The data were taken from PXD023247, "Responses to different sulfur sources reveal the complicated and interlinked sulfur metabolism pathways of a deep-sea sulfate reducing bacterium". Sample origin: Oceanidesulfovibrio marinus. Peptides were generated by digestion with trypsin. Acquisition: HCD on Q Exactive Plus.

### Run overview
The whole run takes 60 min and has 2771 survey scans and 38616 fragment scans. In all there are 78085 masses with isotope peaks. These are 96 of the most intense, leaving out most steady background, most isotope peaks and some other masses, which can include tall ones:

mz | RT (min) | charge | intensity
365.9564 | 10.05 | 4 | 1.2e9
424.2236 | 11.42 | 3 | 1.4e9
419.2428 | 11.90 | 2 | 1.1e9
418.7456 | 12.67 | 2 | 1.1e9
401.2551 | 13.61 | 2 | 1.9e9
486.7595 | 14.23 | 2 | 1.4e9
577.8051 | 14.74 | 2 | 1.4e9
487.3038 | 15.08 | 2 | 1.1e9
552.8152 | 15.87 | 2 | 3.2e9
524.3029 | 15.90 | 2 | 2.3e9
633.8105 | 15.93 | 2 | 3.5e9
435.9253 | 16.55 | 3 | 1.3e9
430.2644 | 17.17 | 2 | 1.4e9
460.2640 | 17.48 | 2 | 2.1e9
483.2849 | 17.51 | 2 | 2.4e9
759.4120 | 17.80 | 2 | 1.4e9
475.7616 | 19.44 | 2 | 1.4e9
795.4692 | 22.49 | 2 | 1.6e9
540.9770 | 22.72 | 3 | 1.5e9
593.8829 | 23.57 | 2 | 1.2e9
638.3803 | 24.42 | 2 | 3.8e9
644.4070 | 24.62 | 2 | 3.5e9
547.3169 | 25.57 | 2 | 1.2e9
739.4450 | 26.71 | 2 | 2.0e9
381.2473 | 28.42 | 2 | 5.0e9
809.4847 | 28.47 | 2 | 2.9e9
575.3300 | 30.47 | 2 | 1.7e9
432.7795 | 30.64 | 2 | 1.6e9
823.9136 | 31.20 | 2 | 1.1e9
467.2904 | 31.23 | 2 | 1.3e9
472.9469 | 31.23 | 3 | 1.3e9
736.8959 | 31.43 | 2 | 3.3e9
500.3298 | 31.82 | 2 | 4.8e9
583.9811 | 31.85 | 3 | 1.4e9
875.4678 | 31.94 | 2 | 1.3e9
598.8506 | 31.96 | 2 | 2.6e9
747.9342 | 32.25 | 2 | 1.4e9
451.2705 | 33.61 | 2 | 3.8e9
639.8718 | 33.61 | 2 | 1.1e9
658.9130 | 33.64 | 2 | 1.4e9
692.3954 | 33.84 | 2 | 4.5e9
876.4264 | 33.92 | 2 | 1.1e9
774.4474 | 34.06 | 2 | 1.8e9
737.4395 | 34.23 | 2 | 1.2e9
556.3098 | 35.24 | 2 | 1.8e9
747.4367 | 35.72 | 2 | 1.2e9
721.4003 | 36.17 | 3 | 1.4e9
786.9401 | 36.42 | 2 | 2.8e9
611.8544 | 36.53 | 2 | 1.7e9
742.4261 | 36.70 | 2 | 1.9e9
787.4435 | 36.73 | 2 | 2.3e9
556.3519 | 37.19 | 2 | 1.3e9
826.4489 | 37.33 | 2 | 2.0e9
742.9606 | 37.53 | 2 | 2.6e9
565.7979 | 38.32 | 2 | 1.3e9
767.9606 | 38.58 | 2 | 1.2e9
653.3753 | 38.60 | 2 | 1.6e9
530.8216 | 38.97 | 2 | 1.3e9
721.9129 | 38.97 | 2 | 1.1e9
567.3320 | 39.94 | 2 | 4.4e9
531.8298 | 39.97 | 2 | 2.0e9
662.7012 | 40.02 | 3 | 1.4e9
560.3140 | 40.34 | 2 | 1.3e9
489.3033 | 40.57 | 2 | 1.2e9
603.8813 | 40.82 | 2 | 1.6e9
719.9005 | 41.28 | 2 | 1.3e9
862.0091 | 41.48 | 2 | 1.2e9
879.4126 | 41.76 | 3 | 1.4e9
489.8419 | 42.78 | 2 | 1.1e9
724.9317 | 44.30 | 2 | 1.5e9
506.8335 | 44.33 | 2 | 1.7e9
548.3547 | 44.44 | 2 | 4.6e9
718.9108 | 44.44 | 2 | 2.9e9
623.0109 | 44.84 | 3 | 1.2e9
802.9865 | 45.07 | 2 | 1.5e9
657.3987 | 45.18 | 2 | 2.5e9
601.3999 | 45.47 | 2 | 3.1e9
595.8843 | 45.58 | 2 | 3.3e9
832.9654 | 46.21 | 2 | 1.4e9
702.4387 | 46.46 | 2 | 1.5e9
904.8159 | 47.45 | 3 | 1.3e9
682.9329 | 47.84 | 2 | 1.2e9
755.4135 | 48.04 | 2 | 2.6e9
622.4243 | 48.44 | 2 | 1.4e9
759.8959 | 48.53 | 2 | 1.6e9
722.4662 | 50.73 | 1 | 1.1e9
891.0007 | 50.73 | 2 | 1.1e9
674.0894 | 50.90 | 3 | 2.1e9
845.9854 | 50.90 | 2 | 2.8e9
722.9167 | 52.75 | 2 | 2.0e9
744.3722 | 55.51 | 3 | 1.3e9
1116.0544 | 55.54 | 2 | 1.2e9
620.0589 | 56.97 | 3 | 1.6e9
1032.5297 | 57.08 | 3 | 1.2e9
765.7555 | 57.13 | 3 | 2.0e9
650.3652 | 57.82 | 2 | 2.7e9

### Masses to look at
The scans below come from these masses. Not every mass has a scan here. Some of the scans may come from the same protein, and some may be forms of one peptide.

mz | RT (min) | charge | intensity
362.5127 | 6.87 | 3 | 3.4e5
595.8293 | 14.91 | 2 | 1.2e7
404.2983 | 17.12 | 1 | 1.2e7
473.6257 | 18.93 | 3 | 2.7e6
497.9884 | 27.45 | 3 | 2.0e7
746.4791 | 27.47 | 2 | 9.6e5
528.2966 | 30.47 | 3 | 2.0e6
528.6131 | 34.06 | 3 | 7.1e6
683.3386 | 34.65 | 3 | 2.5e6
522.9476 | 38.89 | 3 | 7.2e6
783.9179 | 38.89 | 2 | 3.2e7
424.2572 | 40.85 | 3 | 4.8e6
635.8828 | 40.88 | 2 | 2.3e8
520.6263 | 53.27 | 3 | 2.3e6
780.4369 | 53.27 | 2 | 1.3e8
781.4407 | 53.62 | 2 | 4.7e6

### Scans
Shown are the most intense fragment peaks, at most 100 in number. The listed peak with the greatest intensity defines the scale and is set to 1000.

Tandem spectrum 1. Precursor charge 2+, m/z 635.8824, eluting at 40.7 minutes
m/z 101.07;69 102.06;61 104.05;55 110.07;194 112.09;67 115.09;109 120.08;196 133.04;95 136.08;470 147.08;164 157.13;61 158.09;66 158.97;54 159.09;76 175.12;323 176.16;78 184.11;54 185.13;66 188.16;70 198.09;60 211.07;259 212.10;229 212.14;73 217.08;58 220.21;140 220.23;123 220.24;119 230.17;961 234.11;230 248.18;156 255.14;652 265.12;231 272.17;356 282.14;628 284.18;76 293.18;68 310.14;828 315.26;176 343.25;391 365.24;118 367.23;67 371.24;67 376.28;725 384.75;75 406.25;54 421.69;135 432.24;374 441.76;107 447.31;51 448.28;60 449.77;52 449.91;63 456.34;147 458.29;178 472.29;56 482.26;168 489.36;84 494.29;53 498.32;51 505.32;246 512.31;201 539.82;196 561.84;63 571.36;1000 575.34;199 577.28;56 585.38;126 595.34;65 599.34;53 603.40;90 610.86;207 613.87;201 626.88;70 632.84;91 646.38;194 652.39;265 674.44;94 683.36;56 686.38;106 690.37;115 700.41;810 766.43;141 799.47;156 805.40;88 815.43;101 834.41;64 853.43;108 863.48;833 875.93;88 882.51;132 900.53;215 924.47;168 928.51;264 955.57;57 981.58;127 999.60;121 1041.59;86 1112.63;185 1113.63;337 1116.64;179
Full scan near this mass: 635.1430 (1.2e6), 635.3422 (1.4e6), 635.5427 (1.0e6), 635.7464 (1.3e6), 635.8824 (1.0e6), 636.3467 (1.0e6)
Peak labels: 102.06 -> E immonium, 112.09 -> R-NH3 immonium, 158.09 -> y1-NH3, 175.12 -> y1, 230.17 -> whole tag, 255.14 -> y2-NH3, 272.17 -> y2, 315.26 -> a1, 343.25 -> b1, 371.24 -> y3, 456.34 -> b2, 472.29 -> y4, 571.36 -> y5, 585.38 -> b3, 626.88 -> precursor-H2O(2+), 686.38 -> y6, 700.41 -> b4, 799.47 -> b5, 815.43 -> y7, 882.51 -> b6-H2O, 900.53 -> b6, 928.51 -> y8, 981.58 -> b7-H2O, 999.60 -> b7
First choice: (tmt)-LLEDVTVPR
Est. probability: 0.99
Competing matches: nothing close
From: Uncharacterized protein (DQK91_12080, A0A6P1ZIC1)

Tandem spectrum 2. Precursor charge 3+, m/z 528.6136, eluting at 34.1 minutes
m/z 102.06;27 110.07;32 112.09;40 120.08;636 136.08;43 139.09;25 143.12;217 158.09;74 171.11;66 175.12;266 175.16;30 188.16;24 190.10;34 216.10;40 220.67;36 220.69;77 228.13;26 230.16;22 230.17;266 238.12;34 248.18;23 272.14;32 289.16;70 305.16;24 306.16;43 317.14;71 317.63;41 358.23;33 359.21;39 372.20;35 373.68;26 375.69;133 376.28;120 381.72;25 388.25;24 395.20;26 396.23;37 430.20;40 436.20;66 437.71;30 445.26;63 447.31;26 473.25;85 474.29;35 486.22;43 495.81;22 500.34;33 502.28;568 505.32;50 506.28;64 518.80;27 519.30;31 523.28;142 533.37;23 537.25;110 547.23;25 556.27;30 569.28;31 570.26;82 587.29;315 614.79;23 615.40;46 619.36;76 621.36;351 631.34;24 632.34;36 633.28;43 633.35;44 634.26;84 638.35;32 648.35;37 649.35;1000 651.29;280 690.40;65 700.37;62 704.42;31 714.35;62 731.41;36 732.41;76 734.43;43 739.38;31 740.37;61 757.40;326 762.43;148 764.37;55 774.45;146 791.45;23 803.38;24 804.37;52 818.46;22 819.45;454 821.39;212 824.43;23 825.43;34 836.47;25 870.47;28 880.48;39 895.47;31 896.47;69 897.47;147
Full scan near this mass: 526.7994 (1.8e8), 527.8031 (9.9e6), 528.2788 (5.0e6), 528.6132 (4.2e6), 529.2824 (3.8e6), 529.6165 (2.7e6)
Peak labels: 112.09 -> R-NH3 immonium, 120.08 -> F immonium, 143.12 -> int. LG-CO, 158.09 -> y1-NH3, 171.11 -> int. LG, 175.12 -> y1, 216.10 -> int. NT, 228.13 -> int. LN, 230.17 -> whole tag, 272.14 -> y2-NH3, 289.16 -> y2, 317.14 -> y5-H2O(2+), 317.63 -> y5-NH3(2+), 358.23 -> b2, 372.20 -> y3-CH4SO, 373.68 -> y6-H2O(2+), 436.20 -> y3, 445.26 -> b3, 473.25 -> y4-CH4SO, 474.29 -> a4, 502.28 -> b4, 537.25 -> y4, 587.29 -> y5-CH4SO, 621.36 -> a5, 631.34 -> b5-H2O, 632.34 -> b5-H2O iso1, 633.28 -> y5-H2O, 634.26 -> y5-NH3, 649.35 -> b5, 651.29 -> y5, 700.37 -> y6-CH4SO, 757.40 -> y7-CH4SO, 762.43 -> b6, 764.37 -> y6, 803.38 -> y7-H2O, 804.37 -> y7-NH3, 819.45 -> b7, 821.39 -> y7, 870.47 -> y8-CH4SO
First choice: (tmt)-GASGFLGLNTM(ox)NR as its M+1 isotope
Est. probability: 0.99
Competing matches: nothing close
From: Chemotaxis protein CheA (E8L03_05850, A0ABX6ND03)

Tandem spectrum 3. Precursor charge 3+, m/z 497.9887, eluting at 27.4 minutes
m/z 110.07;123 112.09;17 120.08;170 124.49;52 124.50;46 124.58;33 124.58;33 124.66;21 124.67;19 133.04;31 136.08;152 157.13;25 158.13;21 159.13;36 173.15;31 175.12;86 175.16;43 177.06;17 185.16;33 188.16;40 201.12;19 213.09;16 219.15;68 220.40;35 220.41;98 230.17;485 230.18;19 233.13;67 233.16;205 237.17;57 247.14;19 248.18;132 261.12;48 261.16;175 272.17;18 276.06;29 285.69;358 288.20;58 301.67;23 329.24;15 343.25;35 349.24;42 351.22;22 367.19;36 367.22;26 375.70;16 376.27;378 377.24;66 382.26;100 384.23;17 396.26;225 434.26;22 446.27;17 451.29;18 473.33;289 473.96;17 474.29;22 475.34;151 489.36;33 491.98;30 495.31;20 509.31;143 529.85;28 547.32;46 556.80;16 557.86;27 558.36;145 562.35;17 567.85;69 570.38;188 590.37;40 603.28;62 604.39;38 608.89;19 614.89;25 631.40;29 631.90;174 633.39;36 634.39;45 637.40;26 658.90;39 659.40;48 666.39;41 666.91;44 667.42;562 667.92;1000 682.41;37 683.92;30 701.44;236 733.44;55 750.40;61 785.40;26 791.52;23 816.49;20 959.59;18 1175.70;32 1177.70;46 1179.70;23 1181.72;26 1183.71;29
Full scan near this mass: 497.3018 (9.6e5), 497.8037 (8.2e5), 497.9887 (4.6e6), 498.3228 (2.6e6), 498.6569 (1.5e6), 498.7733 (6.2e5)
Peak labels: 120.08 -> F immonium, 230.17 -> whole tag, 349.24 -> a1, 351.22 -> y4(2+), 376.27 -> y1, 377.24 -> b1, 396.26 -> b3(2+), 434.26 -> b2, 475.34 -> y2, 491.98 -> precursor-H2O(3+), 509.31 -> b5(2+), 529.85 -> y5(2+), 558.36 -> y6(2+), 604.39 -> y3, 701.44 -> y4, 791.52 -> b3
First choice: (tmt)-FGK(tmt)PEVK(tmt)
Est. probability: 0.99
Competing matches: nothing close
From: Uncharacterized protein (DQK91_12080, A0A6P1ZIC1)

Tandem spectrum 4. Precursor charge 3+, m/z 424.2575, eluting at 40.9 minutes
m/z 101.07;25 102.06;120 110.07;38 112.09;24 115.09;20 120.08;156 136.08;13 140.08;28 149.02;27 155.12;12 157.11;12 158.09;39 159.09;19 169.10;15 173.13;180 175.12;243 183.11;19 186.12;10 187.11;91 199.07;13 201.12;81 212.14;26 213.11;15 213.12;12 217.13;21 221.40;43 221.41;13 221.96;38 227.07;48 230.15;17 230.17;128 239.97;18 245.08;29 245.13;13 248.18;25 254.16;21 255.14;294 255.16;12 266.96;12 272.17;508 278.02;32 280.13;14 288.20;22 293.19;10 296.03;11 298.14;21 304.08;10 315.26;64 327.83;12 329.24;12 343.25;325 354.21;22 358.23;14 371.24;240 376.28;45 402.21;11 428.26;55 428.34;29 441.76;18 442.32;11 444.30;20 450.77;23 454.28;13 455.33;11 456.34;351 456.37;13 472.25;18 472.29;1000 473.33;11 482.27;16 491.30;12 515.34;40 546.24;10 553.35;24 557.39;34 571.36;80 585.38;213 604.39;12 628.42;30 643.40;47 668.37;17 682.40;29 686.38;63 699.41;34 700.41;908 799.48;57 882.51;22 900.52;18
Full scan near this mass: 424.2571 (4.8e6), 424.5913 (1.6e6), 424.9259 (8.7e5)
The same neutral mass as scan 1, in a different charge state and at about the same time. Shared peaks include that scan's b5, b6, y1, y2, y3, y4, y5 and y6.
Peak labels: 102.06 -> E immonium, 112.09 -> R-NH3 immonium, 157.11 -> y1-H2O, 158.09 -> y1-NH3, 173.13 -> int. VT-CO, 175.12 -> y1, 183.11 -> int. VT-H2O, 186.12 -> y3(2+), 201.12 -> int. VT, 227.07 -> int. ED-H2O, 230.17 -> whole tag, 245.08 -> int. ED, 254.16 -> y2-H2O, 255.14 -> y2-NH3, 272.17 -> y2, 315.26 -> a1, 343.25 -> b1, 354.21 -> y3-NH3, 371.24 -> y3, 428.34 -> a2, 454.28 -> y4-H2O, 456.34 -> b2, 472.29 -> y4, 553.35 -> y5-H2O, 557.39 -> a3, 571.36 -> y5, 585.38 -> b3, 668.37 -> y6-H2O, 682.40 -> b4-H2O, 686.38 -> y6, 700.41 -> b4, 799.48 -> b5, 882.51 -> b6-H2O, 900.52 -> b6
First choice: (tmt)-LLEDVTVPR
Est. probability: 0.99
Competing matches: nothing close
From: Uncharacterized protein (DQK91_12080, A0A6P1ZIC1)

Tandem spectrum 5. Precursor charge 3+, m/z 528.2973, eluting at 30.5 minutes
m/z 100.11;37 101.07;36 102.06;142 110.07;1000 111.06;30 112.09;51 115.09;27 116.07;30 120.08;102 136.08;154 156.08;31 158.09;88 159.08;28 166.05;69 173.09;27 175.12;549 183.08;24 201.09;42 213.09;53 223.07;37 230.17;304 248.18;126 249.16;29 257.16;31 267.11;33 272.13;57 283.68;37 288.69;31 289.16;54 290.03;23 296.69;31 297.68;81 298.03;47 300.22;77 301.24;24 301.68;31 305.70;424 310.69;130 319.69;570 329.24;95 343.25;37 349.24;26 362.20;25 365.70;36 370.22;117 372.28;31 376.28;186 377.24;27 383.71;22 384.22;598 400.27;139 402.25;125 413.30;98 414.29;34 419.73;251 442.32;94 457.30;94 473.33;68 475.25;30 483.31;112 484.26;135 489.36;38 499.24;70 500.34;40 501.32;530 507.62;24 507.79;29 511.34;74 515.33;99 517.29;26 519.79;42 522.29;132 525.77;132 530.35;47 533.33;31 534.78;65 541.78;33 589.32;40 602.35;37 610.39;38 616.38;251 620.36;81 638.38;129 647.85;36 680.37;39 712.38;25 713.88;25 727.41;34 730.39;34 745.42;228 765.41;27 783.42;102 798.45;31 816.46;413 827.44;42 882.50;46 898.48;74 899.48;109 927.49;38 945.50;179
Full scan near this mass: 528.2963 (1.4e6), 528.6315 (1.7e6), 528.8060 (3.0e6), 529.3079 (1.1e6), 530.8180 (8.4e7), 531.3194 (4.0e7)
Peak labels: 102.06 -> E immonium, 110.07 -> H immonium, 112.09 -> R-NH3 immonium, 158.09 -> y1-NH3, 173.09 -> int. EA-CO, 175.12 -> y1, 183.08 -> int. EA-H2O, 201.09 -> int. EA, 230.17 -> whole tag, 267.11 -> int. HE, 272.13 -> y2-NH3, 289.16 -> y2, 310.69 -> b4-H2O(2+), 319.69 -> b4(2+), 372.28 -> a2, 384.22 -> b5(2+), 400.27 -> b2, 402.25 -> y3, 419.73 -> b6(2+), 473.33 -> a3, 475.25 -> b7-H2O(2+), 483.31 -> b3-H2O, 484.26 -> b7(2+), 501.32 -> b3, 515.33 -> y4, 522.29 -> precursor-H2O(3+), 525.77 -> b8-H2O(2+), 534.78 -> b8(2+), 541.78 -> y9(2+), 610.39 -> a4, 616.38 -> y5, 638.38 -> b4, 727.41 -> y6-H2O, 745.42 -> y6, 798.45 -> y7-H2O, 816.46 -> y7, 927.49 -> y8-H2O, 945.50 -> y8
First choice: (tmt)-GLTHEAETLLNR
Est. probability: 0.99
Competing matches: nothing close
From: Chemotaxis protein CheA (E8L03_05850, A0ABX6ND03)

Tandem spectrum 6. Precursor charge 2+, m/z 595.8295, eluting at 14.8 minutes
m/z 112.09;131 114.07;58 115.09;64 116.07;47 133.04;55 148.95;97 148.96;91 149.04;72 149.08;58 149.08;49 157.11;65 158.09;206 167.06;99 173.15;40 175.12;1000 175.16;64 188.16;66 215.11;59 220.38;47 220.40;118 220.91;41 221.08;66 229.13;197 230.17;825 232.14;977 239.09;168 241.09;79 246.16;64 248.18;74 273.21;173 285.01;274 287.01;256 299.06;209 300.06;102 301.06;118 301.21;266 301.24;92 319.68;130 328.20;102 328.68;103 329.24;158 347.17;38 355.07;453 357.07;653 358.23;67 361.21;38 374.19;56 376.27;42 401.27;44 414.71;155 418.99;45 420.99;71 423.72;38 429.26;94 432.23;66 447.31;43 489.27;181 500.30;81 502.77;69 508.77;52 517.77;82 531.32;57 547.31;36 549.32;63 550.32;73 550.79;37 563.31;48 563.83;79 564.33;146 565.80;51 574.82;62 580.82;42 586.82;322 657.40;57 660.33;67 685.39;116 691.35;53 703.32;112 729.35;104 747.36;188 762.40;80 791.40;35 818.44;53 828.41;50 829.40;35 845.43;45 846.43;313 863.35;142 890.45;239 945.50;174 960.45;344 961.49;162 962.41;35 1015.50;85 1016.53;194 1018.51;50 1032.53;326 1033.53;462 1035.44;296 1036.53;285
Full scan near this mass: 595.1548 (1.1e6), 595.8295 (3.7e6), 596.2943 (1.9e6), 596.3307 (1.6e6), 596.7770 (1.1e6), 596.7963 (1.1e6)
Peak labels: 112.09 -> R-NH3 immonium, 133.04 -> C(cam) immonium, 157.11 -> y1-H2O, 158.09 -> y1-NH3, 175.12 -> y1, 229.13 -> y2-NH3, 230.17 -> whole tag, 246.16 -> y2, 273.21 -> a1, 301.21 -> b1, 328.20 -> y3-NH3, 358.23 -> b2, 401.27 -> a3, 429.26 -> b3, 500.30 -> b4, 531.32 -> y5, 660.33 -> b5, 691.35 -> y6, 729.35 -> b6-H2O, 747.36 -> b6, 762.40 -> y7, 818.44 -> a7, 846.43 -> b7, 890.45 -> y9, 945.50 -> b8
First choice: (tmt)-AGAAC(cam)SVVAR
Est. probability: 0.99
Competing matches: nothing close
From: diguanylate cyclase (DQK91_20835, A0A6P1ZAX4)
Likely also present: (tmt)-VC(cam)PVC(cam)DGR/2 at m/z 596.29, with 232.14 -> y2, 347.17 -> y3, 489.27 -> b2, 685.39 -> b4, 703.32 -> y6, 863.35 -> y7, 960.45 -> b6

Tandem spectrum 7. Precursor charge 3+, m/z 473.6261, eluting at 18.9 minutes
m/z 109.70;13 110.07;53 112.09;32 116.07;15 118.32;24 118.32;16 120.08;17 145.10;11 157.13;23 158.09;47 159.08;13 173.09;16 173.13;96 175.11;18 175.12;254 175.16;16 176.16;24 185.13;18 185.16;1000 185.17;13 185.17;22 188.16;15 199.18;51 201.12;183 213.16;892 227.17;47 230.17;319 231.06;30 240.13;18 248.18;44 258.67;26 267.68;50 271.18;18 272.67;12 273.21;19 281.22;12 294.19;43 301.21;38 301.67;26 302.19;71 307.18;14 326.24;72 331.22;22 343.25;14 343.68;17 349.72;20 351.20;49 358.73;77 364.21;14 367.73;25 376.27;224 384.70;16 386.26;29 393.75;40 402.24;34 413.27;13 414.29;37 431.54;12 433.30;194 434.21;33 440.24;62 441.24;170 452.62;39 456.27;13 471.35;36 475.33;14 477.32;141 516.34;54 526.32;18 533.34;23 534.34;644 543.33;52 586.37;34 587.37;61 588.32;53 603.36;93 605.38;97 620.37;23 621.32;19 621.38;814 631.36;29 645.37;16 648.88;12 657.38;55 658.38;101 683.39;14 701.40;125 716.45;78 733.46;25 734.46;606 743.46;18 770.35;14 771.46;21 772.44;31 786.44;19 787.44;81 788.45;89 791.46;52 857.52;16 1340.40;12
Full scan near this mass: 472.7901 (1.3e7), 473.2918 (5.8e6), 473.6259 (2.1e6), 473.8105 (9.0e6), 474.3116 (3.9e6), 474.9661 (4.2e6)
Peak labels: 227.17 -> b2-H2O(2+), 230.17 -> whole tag, 258.67 -> y3-H2O(2+), 267.68 -> y3(2+), 294.19 -> y4-H2O(2+), 351.20 -> b4(2+), 376.27 -> y1, 433.30 -> y2, 471.35 -> b2, 516.34 -> y3-H2O, 534.34 -> y3, 586.37 -> b3, 587.37 -> y4-H2O, 588.32 -> int. K(tmt)DD, 605.38 -> y4, 683.39 -> b4-H2O, 701.40 -> b4
First choice: LK(tmt)DDLATGK(tmt)
Est. probability: 0.99
Competing matches: nothing close
From: Uncharacterized protein (DQK91_12080, A0A6P1ZIC1)

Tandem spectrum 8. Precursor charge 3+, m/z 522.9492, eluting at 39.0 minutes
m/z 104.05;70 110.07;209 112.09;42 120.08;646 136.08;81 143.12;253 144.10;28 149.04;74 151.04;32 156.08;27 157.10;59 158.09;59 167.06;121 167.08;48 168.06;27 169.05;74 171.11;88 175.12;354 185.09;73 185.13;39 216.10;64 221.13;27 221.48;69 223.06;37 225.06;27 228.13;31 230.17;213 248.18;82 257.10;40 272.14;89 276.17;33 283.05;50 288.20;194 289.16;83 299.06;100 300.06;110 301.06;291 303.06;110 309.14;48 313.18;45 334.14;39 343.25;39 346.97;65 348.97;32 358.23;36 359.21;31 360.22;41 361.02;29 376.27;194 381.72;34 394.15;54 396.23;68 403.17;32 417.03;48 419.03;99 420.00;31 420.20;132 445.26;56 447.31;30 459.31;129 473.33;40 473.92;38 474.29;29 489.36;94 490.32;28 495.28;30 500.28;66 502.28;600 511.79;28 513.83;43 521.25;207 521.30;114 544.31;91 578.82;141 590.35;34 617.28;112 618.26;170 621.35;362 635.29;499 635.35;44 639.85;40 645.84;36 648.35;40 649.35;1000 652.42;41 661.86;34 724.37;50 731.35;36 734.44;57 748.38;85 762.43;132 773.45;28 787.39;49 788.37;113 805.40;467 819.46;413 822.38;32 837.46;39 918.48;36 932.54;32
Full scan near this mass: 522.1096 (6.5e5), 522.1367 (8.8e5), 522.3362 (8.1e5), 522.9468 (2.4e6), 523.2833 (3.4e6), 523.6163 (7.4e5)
Peak labels: 104.05 -> M immonium, 112.09 -> R-NH3 immonium, 120.08 -> F immonium, 143.12 -> int. LG-CO, 158.09 -> y1-NH3, 171.11 -> int. LG, 175.12 -> y1, 216.10 -> int. NT, 228.13 -> int. LN, 230.17 -> whole tag, 272.14 -> y2-NH3, 289.16 -> y2, 309.14 -> y5-H2O(2+), 358.23 -> b2, 403.17 -> y3-NH3, 420.20 -> y3, 445.26 -> b3, 474.29 -> a4, 502.28 -> b4, 521.25 -> y4, 617.28 -> y5-H2O, 618.26 -> y5-NH3, 621.35 -> a5, 635.29 -> y5, 649.35 -> b5, 731.35 -> y6-NH3, 734.44 -> a6, 748.38 -> y6, 762.43 -> b6, 787.39 -> y7-H2O, 788.37 -> y7-NH3, 805.40 -> y7, 819.46 -> b7, 918.48 -> y8, 932.54 -> b8
First choice: (tmt)-GASGFLGLNTMNR
Est. probability: 0.99
Competing matches: nothing close
From: Chemotaxis protein CheA (E8L03_05850, A0ABX6ND03)

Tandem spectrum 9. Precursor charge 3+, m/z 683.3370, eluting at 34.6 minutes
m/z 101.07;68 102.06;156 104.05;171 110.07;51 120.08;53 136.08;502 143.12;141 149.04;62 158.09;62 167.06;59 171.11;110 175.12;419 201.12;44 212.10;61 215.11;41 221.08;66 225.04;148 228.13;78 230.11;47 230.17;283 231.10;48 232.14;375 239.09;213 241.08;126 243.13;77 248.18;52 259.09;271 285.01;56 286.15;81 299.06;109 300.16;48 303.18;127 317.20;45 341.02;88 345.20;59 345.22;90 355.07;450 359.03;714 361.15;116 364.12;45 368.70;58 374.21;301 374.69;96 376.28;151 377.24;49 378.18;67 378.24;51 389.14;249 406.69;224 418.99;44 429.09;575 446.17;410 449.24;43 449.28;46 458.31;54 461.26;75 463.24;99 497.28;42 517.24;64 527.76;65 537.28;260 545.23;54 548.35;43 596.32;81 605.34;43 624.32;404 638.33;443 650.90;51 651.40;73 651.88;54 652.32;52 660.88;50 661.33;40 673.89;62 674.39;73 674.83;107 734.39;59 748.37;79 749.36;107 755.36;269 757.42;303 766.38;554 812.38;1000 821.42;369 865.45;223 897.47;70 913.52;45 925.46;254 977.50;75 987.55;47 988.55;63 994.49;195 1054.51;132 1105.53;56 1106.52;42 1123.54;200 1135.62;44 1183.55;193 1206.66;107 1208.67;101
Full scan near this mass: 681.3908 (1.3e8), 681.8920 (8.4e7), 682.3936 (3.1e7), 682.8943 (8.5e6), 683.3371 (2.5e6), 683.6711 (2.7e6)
Peak labels: 101.07 -> Q immonium, 102.06 -> E immonium, 104.05 -> M immonium, 136.08 -> Y immonium, 143.12 -> int. GI-CO, 158.09 -> y1-NH3, 171.11 -> int. GI, 175.12 -> y1, 212.10 -> int. QT-H2O, 228.13 -> int. VQ, 230.11 -> int. QT, 230.17 -> whole tag, 231.10 -> int. EE-CO, 241.08 -> int. EE-H2O, 243.13 -> int. IE, 259.09 -> int. EE, 286.15 -> y2-NH3, 300.16 -> int. GIE, 303.18 -> y2, 317.20 -> b1, 374.21 -> y3, 374.69 -> y6-H2O(2+), 461.26 -> b3, 537.28 -> y4, 596.32 -> a4, 624.32 -> b4, 638.33 -> y5, 748.37 -> y6-H2O, 749.36 -> y6-NH3, 755.36 -> b5, 766.38 -> y6, 812.38 -> b6, 865.45 -> y7, 897.47 -> a7, 925.46 -> b7, 994.49 -> y8, 1054.51 -> b8, 1105.53 -> y9-H2O, 1106.52 -> y9-NH3, 1123.54 -> y9, 1183.55 -> b9
First choice: (tmt)-SSGYMGIEEVQTYAQR
Est. probability: 0.99
Competing matches: nothing close
From: Chemotaxis protein CheA (E8L03_05850, A0ABX6ND03)

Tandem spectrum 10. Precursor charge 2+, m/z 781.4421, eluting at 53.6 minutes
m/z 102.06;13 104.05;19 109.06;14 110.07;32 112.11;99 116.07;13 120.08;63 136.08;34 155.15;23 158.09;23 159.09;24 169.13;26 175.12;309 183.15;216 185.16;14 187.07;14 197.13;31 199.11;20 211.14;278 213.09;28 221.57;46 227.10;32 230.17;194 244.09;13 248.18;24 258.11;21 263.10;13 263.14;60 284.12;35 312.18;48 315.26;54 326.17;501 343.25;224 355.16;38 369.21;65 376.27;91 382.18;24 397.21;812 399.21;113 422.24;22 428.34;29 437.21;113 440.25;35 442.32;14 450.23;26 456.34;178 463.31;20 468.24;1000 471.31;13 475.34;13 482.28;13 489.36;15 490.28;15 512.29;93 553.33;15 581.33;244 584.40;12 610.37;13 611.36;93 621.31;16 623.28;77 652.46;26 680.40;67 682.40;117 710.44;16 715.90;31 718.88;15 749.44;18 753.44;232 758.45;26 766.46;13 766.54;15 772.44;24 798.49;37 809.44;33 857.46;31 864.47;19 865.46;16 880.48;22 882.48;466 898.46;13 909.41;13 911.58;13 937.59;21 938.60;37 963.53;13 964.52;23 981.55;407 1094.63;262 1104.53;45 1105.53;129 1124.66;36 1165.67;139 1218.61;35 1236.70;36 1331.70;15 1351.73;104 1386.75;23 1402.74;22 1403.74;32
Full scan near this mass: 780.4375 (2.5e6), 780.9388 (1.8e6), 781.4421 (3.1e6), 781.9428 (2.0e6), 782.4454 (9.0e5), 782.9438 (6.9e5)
Peak labels: 120.08 -> F immonium, 158.09 -> y1-NH3, 175.12 -> y1, 230.17 -> whole tag, 315.26 -> a1, 343.25 -> b1, 428.34 -> a2, 437.21 -> y3, 456.34 -> b2, 623.28 -> y5, 652.46 -> b4, 937.59 -> b7, 938.60 -> b7 iso1, 1104.53 -> y10, 1105.53 -> y10 iso1
First choice: (tmt)-LLPVLGDADFDR as its M+2 isotope
Est. probability: 0.45
Competing matches: anything else [0.55]
From: diguanylate cyclase (DQK91_20835, A0A6P1ZAX4), if the peptide is right

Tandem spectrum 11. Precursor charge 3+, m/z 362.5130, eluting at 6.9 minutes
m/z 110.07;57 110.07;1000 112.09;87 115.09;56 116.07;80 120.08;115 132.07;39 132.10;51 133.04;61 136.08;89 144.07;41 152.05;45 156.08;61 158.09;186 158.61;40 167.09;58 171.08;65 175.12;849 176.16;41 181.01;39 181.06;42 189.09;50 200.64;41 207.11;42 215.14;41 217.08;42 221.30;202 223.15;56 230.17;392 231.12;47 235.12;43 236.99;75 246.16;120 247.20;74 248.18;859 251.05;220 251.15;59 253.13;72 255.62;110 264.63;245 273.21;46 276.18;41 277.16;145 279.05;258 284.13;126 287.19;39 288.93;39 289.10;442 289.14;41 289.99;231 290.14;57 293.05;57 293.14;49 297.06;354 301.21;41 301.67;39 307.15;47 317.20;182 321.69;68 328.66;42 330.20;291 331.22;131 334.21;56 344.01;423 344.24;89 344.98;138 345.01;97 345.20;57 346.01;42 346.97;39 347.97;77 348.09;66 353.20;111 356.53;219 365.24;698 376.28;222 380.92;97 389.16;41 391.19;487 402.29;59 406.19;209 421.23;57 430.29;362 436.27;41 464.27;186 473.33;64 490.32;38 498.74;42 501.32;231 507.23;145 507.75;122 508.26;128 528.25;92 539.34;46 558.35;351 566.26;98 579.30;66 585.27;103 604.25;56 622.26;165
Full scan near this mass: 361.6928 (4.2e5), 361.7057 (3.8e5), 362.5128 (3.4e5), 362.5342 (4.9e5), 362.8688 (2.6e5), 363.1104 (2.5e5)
Peak labels: 112.09 -> R-NH3 immonium, 133.04 -> C(cam) immonium, 136.08 -> Y immonium, 158.09 -> y1-NH3, 175.12 -> y1, 230.17 -> whole tag, 246.16 -> y2, 273.21 -> a1, 301.21 -> b1, 389.16 -> y3-NH3, 406.19 -> y3, 436.27 -> a2, 464.27 -> b2, 507.23 -> y4, 579.30 -> b3, 604.25 -> y5-H2O, 622.26 -> y5
First choice: (tmt)-AYDTC(cam)AR
Est. probability: 0.99
Competing matches: nothing close
From: diguanylate cyclase (DQK91_20835, A0A6P1ZAX4)
Likely also present: (tmt)-SLAGHTDR/3 at m/z 362.53, with 290.14 -> y2, 391.19 -> y3, 430.29 -> b2, 501.32 -> b3, 528.25 -> y4, 558.35 -> b4, 585.27 -> y5

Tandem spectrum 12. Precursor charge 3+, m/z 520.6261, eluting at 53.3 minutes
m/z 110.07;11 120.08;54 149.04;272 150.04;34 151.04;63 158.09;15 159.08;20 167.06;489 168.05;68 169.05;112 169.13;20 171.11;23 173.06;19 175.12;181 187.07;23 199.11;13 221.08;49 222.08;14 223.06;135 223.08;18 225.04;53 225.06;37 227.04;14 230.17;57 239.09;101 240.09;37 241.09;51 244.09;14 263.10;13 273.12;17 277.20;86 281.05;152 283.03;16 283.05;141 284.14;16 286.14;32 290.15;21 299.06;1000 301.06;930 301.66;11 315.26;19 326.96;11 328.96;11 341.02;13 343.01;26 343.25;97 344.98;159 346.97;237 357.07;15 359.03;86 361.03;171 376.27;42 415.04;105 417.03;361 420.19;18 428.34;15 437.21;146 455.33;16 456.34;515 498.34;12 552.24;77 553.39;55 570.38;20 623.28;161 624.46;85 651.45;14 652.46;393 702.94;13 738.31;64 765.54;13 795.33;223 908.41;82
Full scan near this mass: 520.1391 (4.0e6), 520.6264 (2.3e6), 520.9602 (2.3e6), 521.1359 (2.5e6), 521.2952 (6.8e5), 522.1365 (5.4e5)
Peak labels: 120.08 -> F immonium, 158.09 -> y1-NH3, 175.12 -> y1, 230.17 -> whole tag, 244.09 -> int. GDA, 273.12 -> y2-NH3, 286.14 -> int. LGD, 290.15 -> y2, 315.26 -> a1, 343.25 -> b1, 420.19 -> y3-NH3, 428.34 -> a2, 437.21 -> y3, 456.34 -> b2, 552.24 -> y4, 553.39 -> b3, 623.28 -> y5, 624.46 -> a4, 652.46 -> b4, 738.31 -> y6, 765.54 -> b5, 795.33 -> y7, 908.41 -> y8
First choice: (tmt)-LLPVLGDADFDR
Est. probability: 0.99
Competing matches: nothing close
From: diguanylate cyclase (DQK91_20835, A0A6P1ZAX4)

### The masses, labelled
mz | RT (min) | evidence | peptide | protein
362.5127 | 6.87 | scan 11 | (tmt)-AYDTC(cam)AR | diguanylate cyclase (A0A6P1ZAX4)
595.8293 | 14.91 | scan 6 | (tmt)-AGAAC(cam)SVVAR | diguanylate cyclase (A0A6P1ZAX4)
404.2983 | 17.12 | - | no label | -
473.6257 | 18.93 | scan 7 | LK(tmt)DDLATGK(tmt) | Uncharacterized protein (A0A6P1ZIC1)
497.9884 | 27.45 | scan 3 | (tmt)-FGK(tmt)PEVK(tmt) | Uncharacterized protein (A0A6P1ZIC1)
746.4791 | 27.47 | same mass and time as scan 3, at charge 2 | (tmt)-FGK(tmt)PEVK(tmt) | Uncharacterized protein (A0A6P1ZIC1)
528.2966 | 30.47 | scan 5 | (tmt)-GLTHEAETLLNR | Chemotaxis protein CheA (A0ABX6ND03)
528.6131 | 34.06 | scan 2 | (tmt)-GASGFLGLNTM(ox)NR as its M+1 isotope | Chemotaxis protein CheA (A0ABX6ND03)
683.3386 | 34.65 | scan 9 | (tmt)-SSGYMGIEEVQTYAQR | Chemotaxis protein CheA (A0ABX6ND03)
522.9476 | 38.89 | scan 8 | (tmt)-GASGFLGLNTMNR | Chemotaxis protein CheA (A0ABX6ND03)
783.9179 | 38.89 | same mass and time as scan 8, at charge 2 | (tmt)-GASGFLGLNTMNR | Chemotaxis protein CheA (A0ABX6ND03)
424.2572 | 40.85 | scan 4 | (tmt)-LLEDVTVPR | Uncharacterized protein (A0A6P1ZIC1)
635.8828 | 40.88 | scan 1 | (tmt)-LLEDVTVPR | Uncharacterized protein (A0A6P1ZIC1)
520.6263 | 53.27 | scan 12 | (tmt)-LLPVLGDADFDR | diguanylate cyclase (A0A6P1ZAX4)
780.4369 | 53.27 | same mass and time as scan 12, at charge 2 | (tmt)-LLPVLGDADFDR | diguanylate cyclase (A0A6P1ZAX4)
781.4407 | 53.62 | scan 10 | (tmt)-LLPVLGDADFDR as its M+2 isotope (only a guess) | diguanylate cyclase (A0A6P1ZAX4), if the peptide is right

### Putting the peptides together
- Scans 1, 3, 4 and 7: 3 peptides of Uncharacterized protein (DQK91_12080, A0A6P1ZIC1). These scans cover residues 75-83, 117-123 and 142-150 of its 200 residues.
- Scans 2, 5, 8 and 9: 3 peptides of Chemotaxis protein CheA (E8L03_05850, A0ABX6ND03). These scans cover residues 54-66, 269-280 and 421-436 of its 991 residues.
- Scans 6, 11 and 12: 3 peptides of diguanylate cyclase (DQK91_20835, A0A6P1ZAX4). These scans cover residues 64-85 and 194-200 of its 310 residues. Scan 10 may belong here too.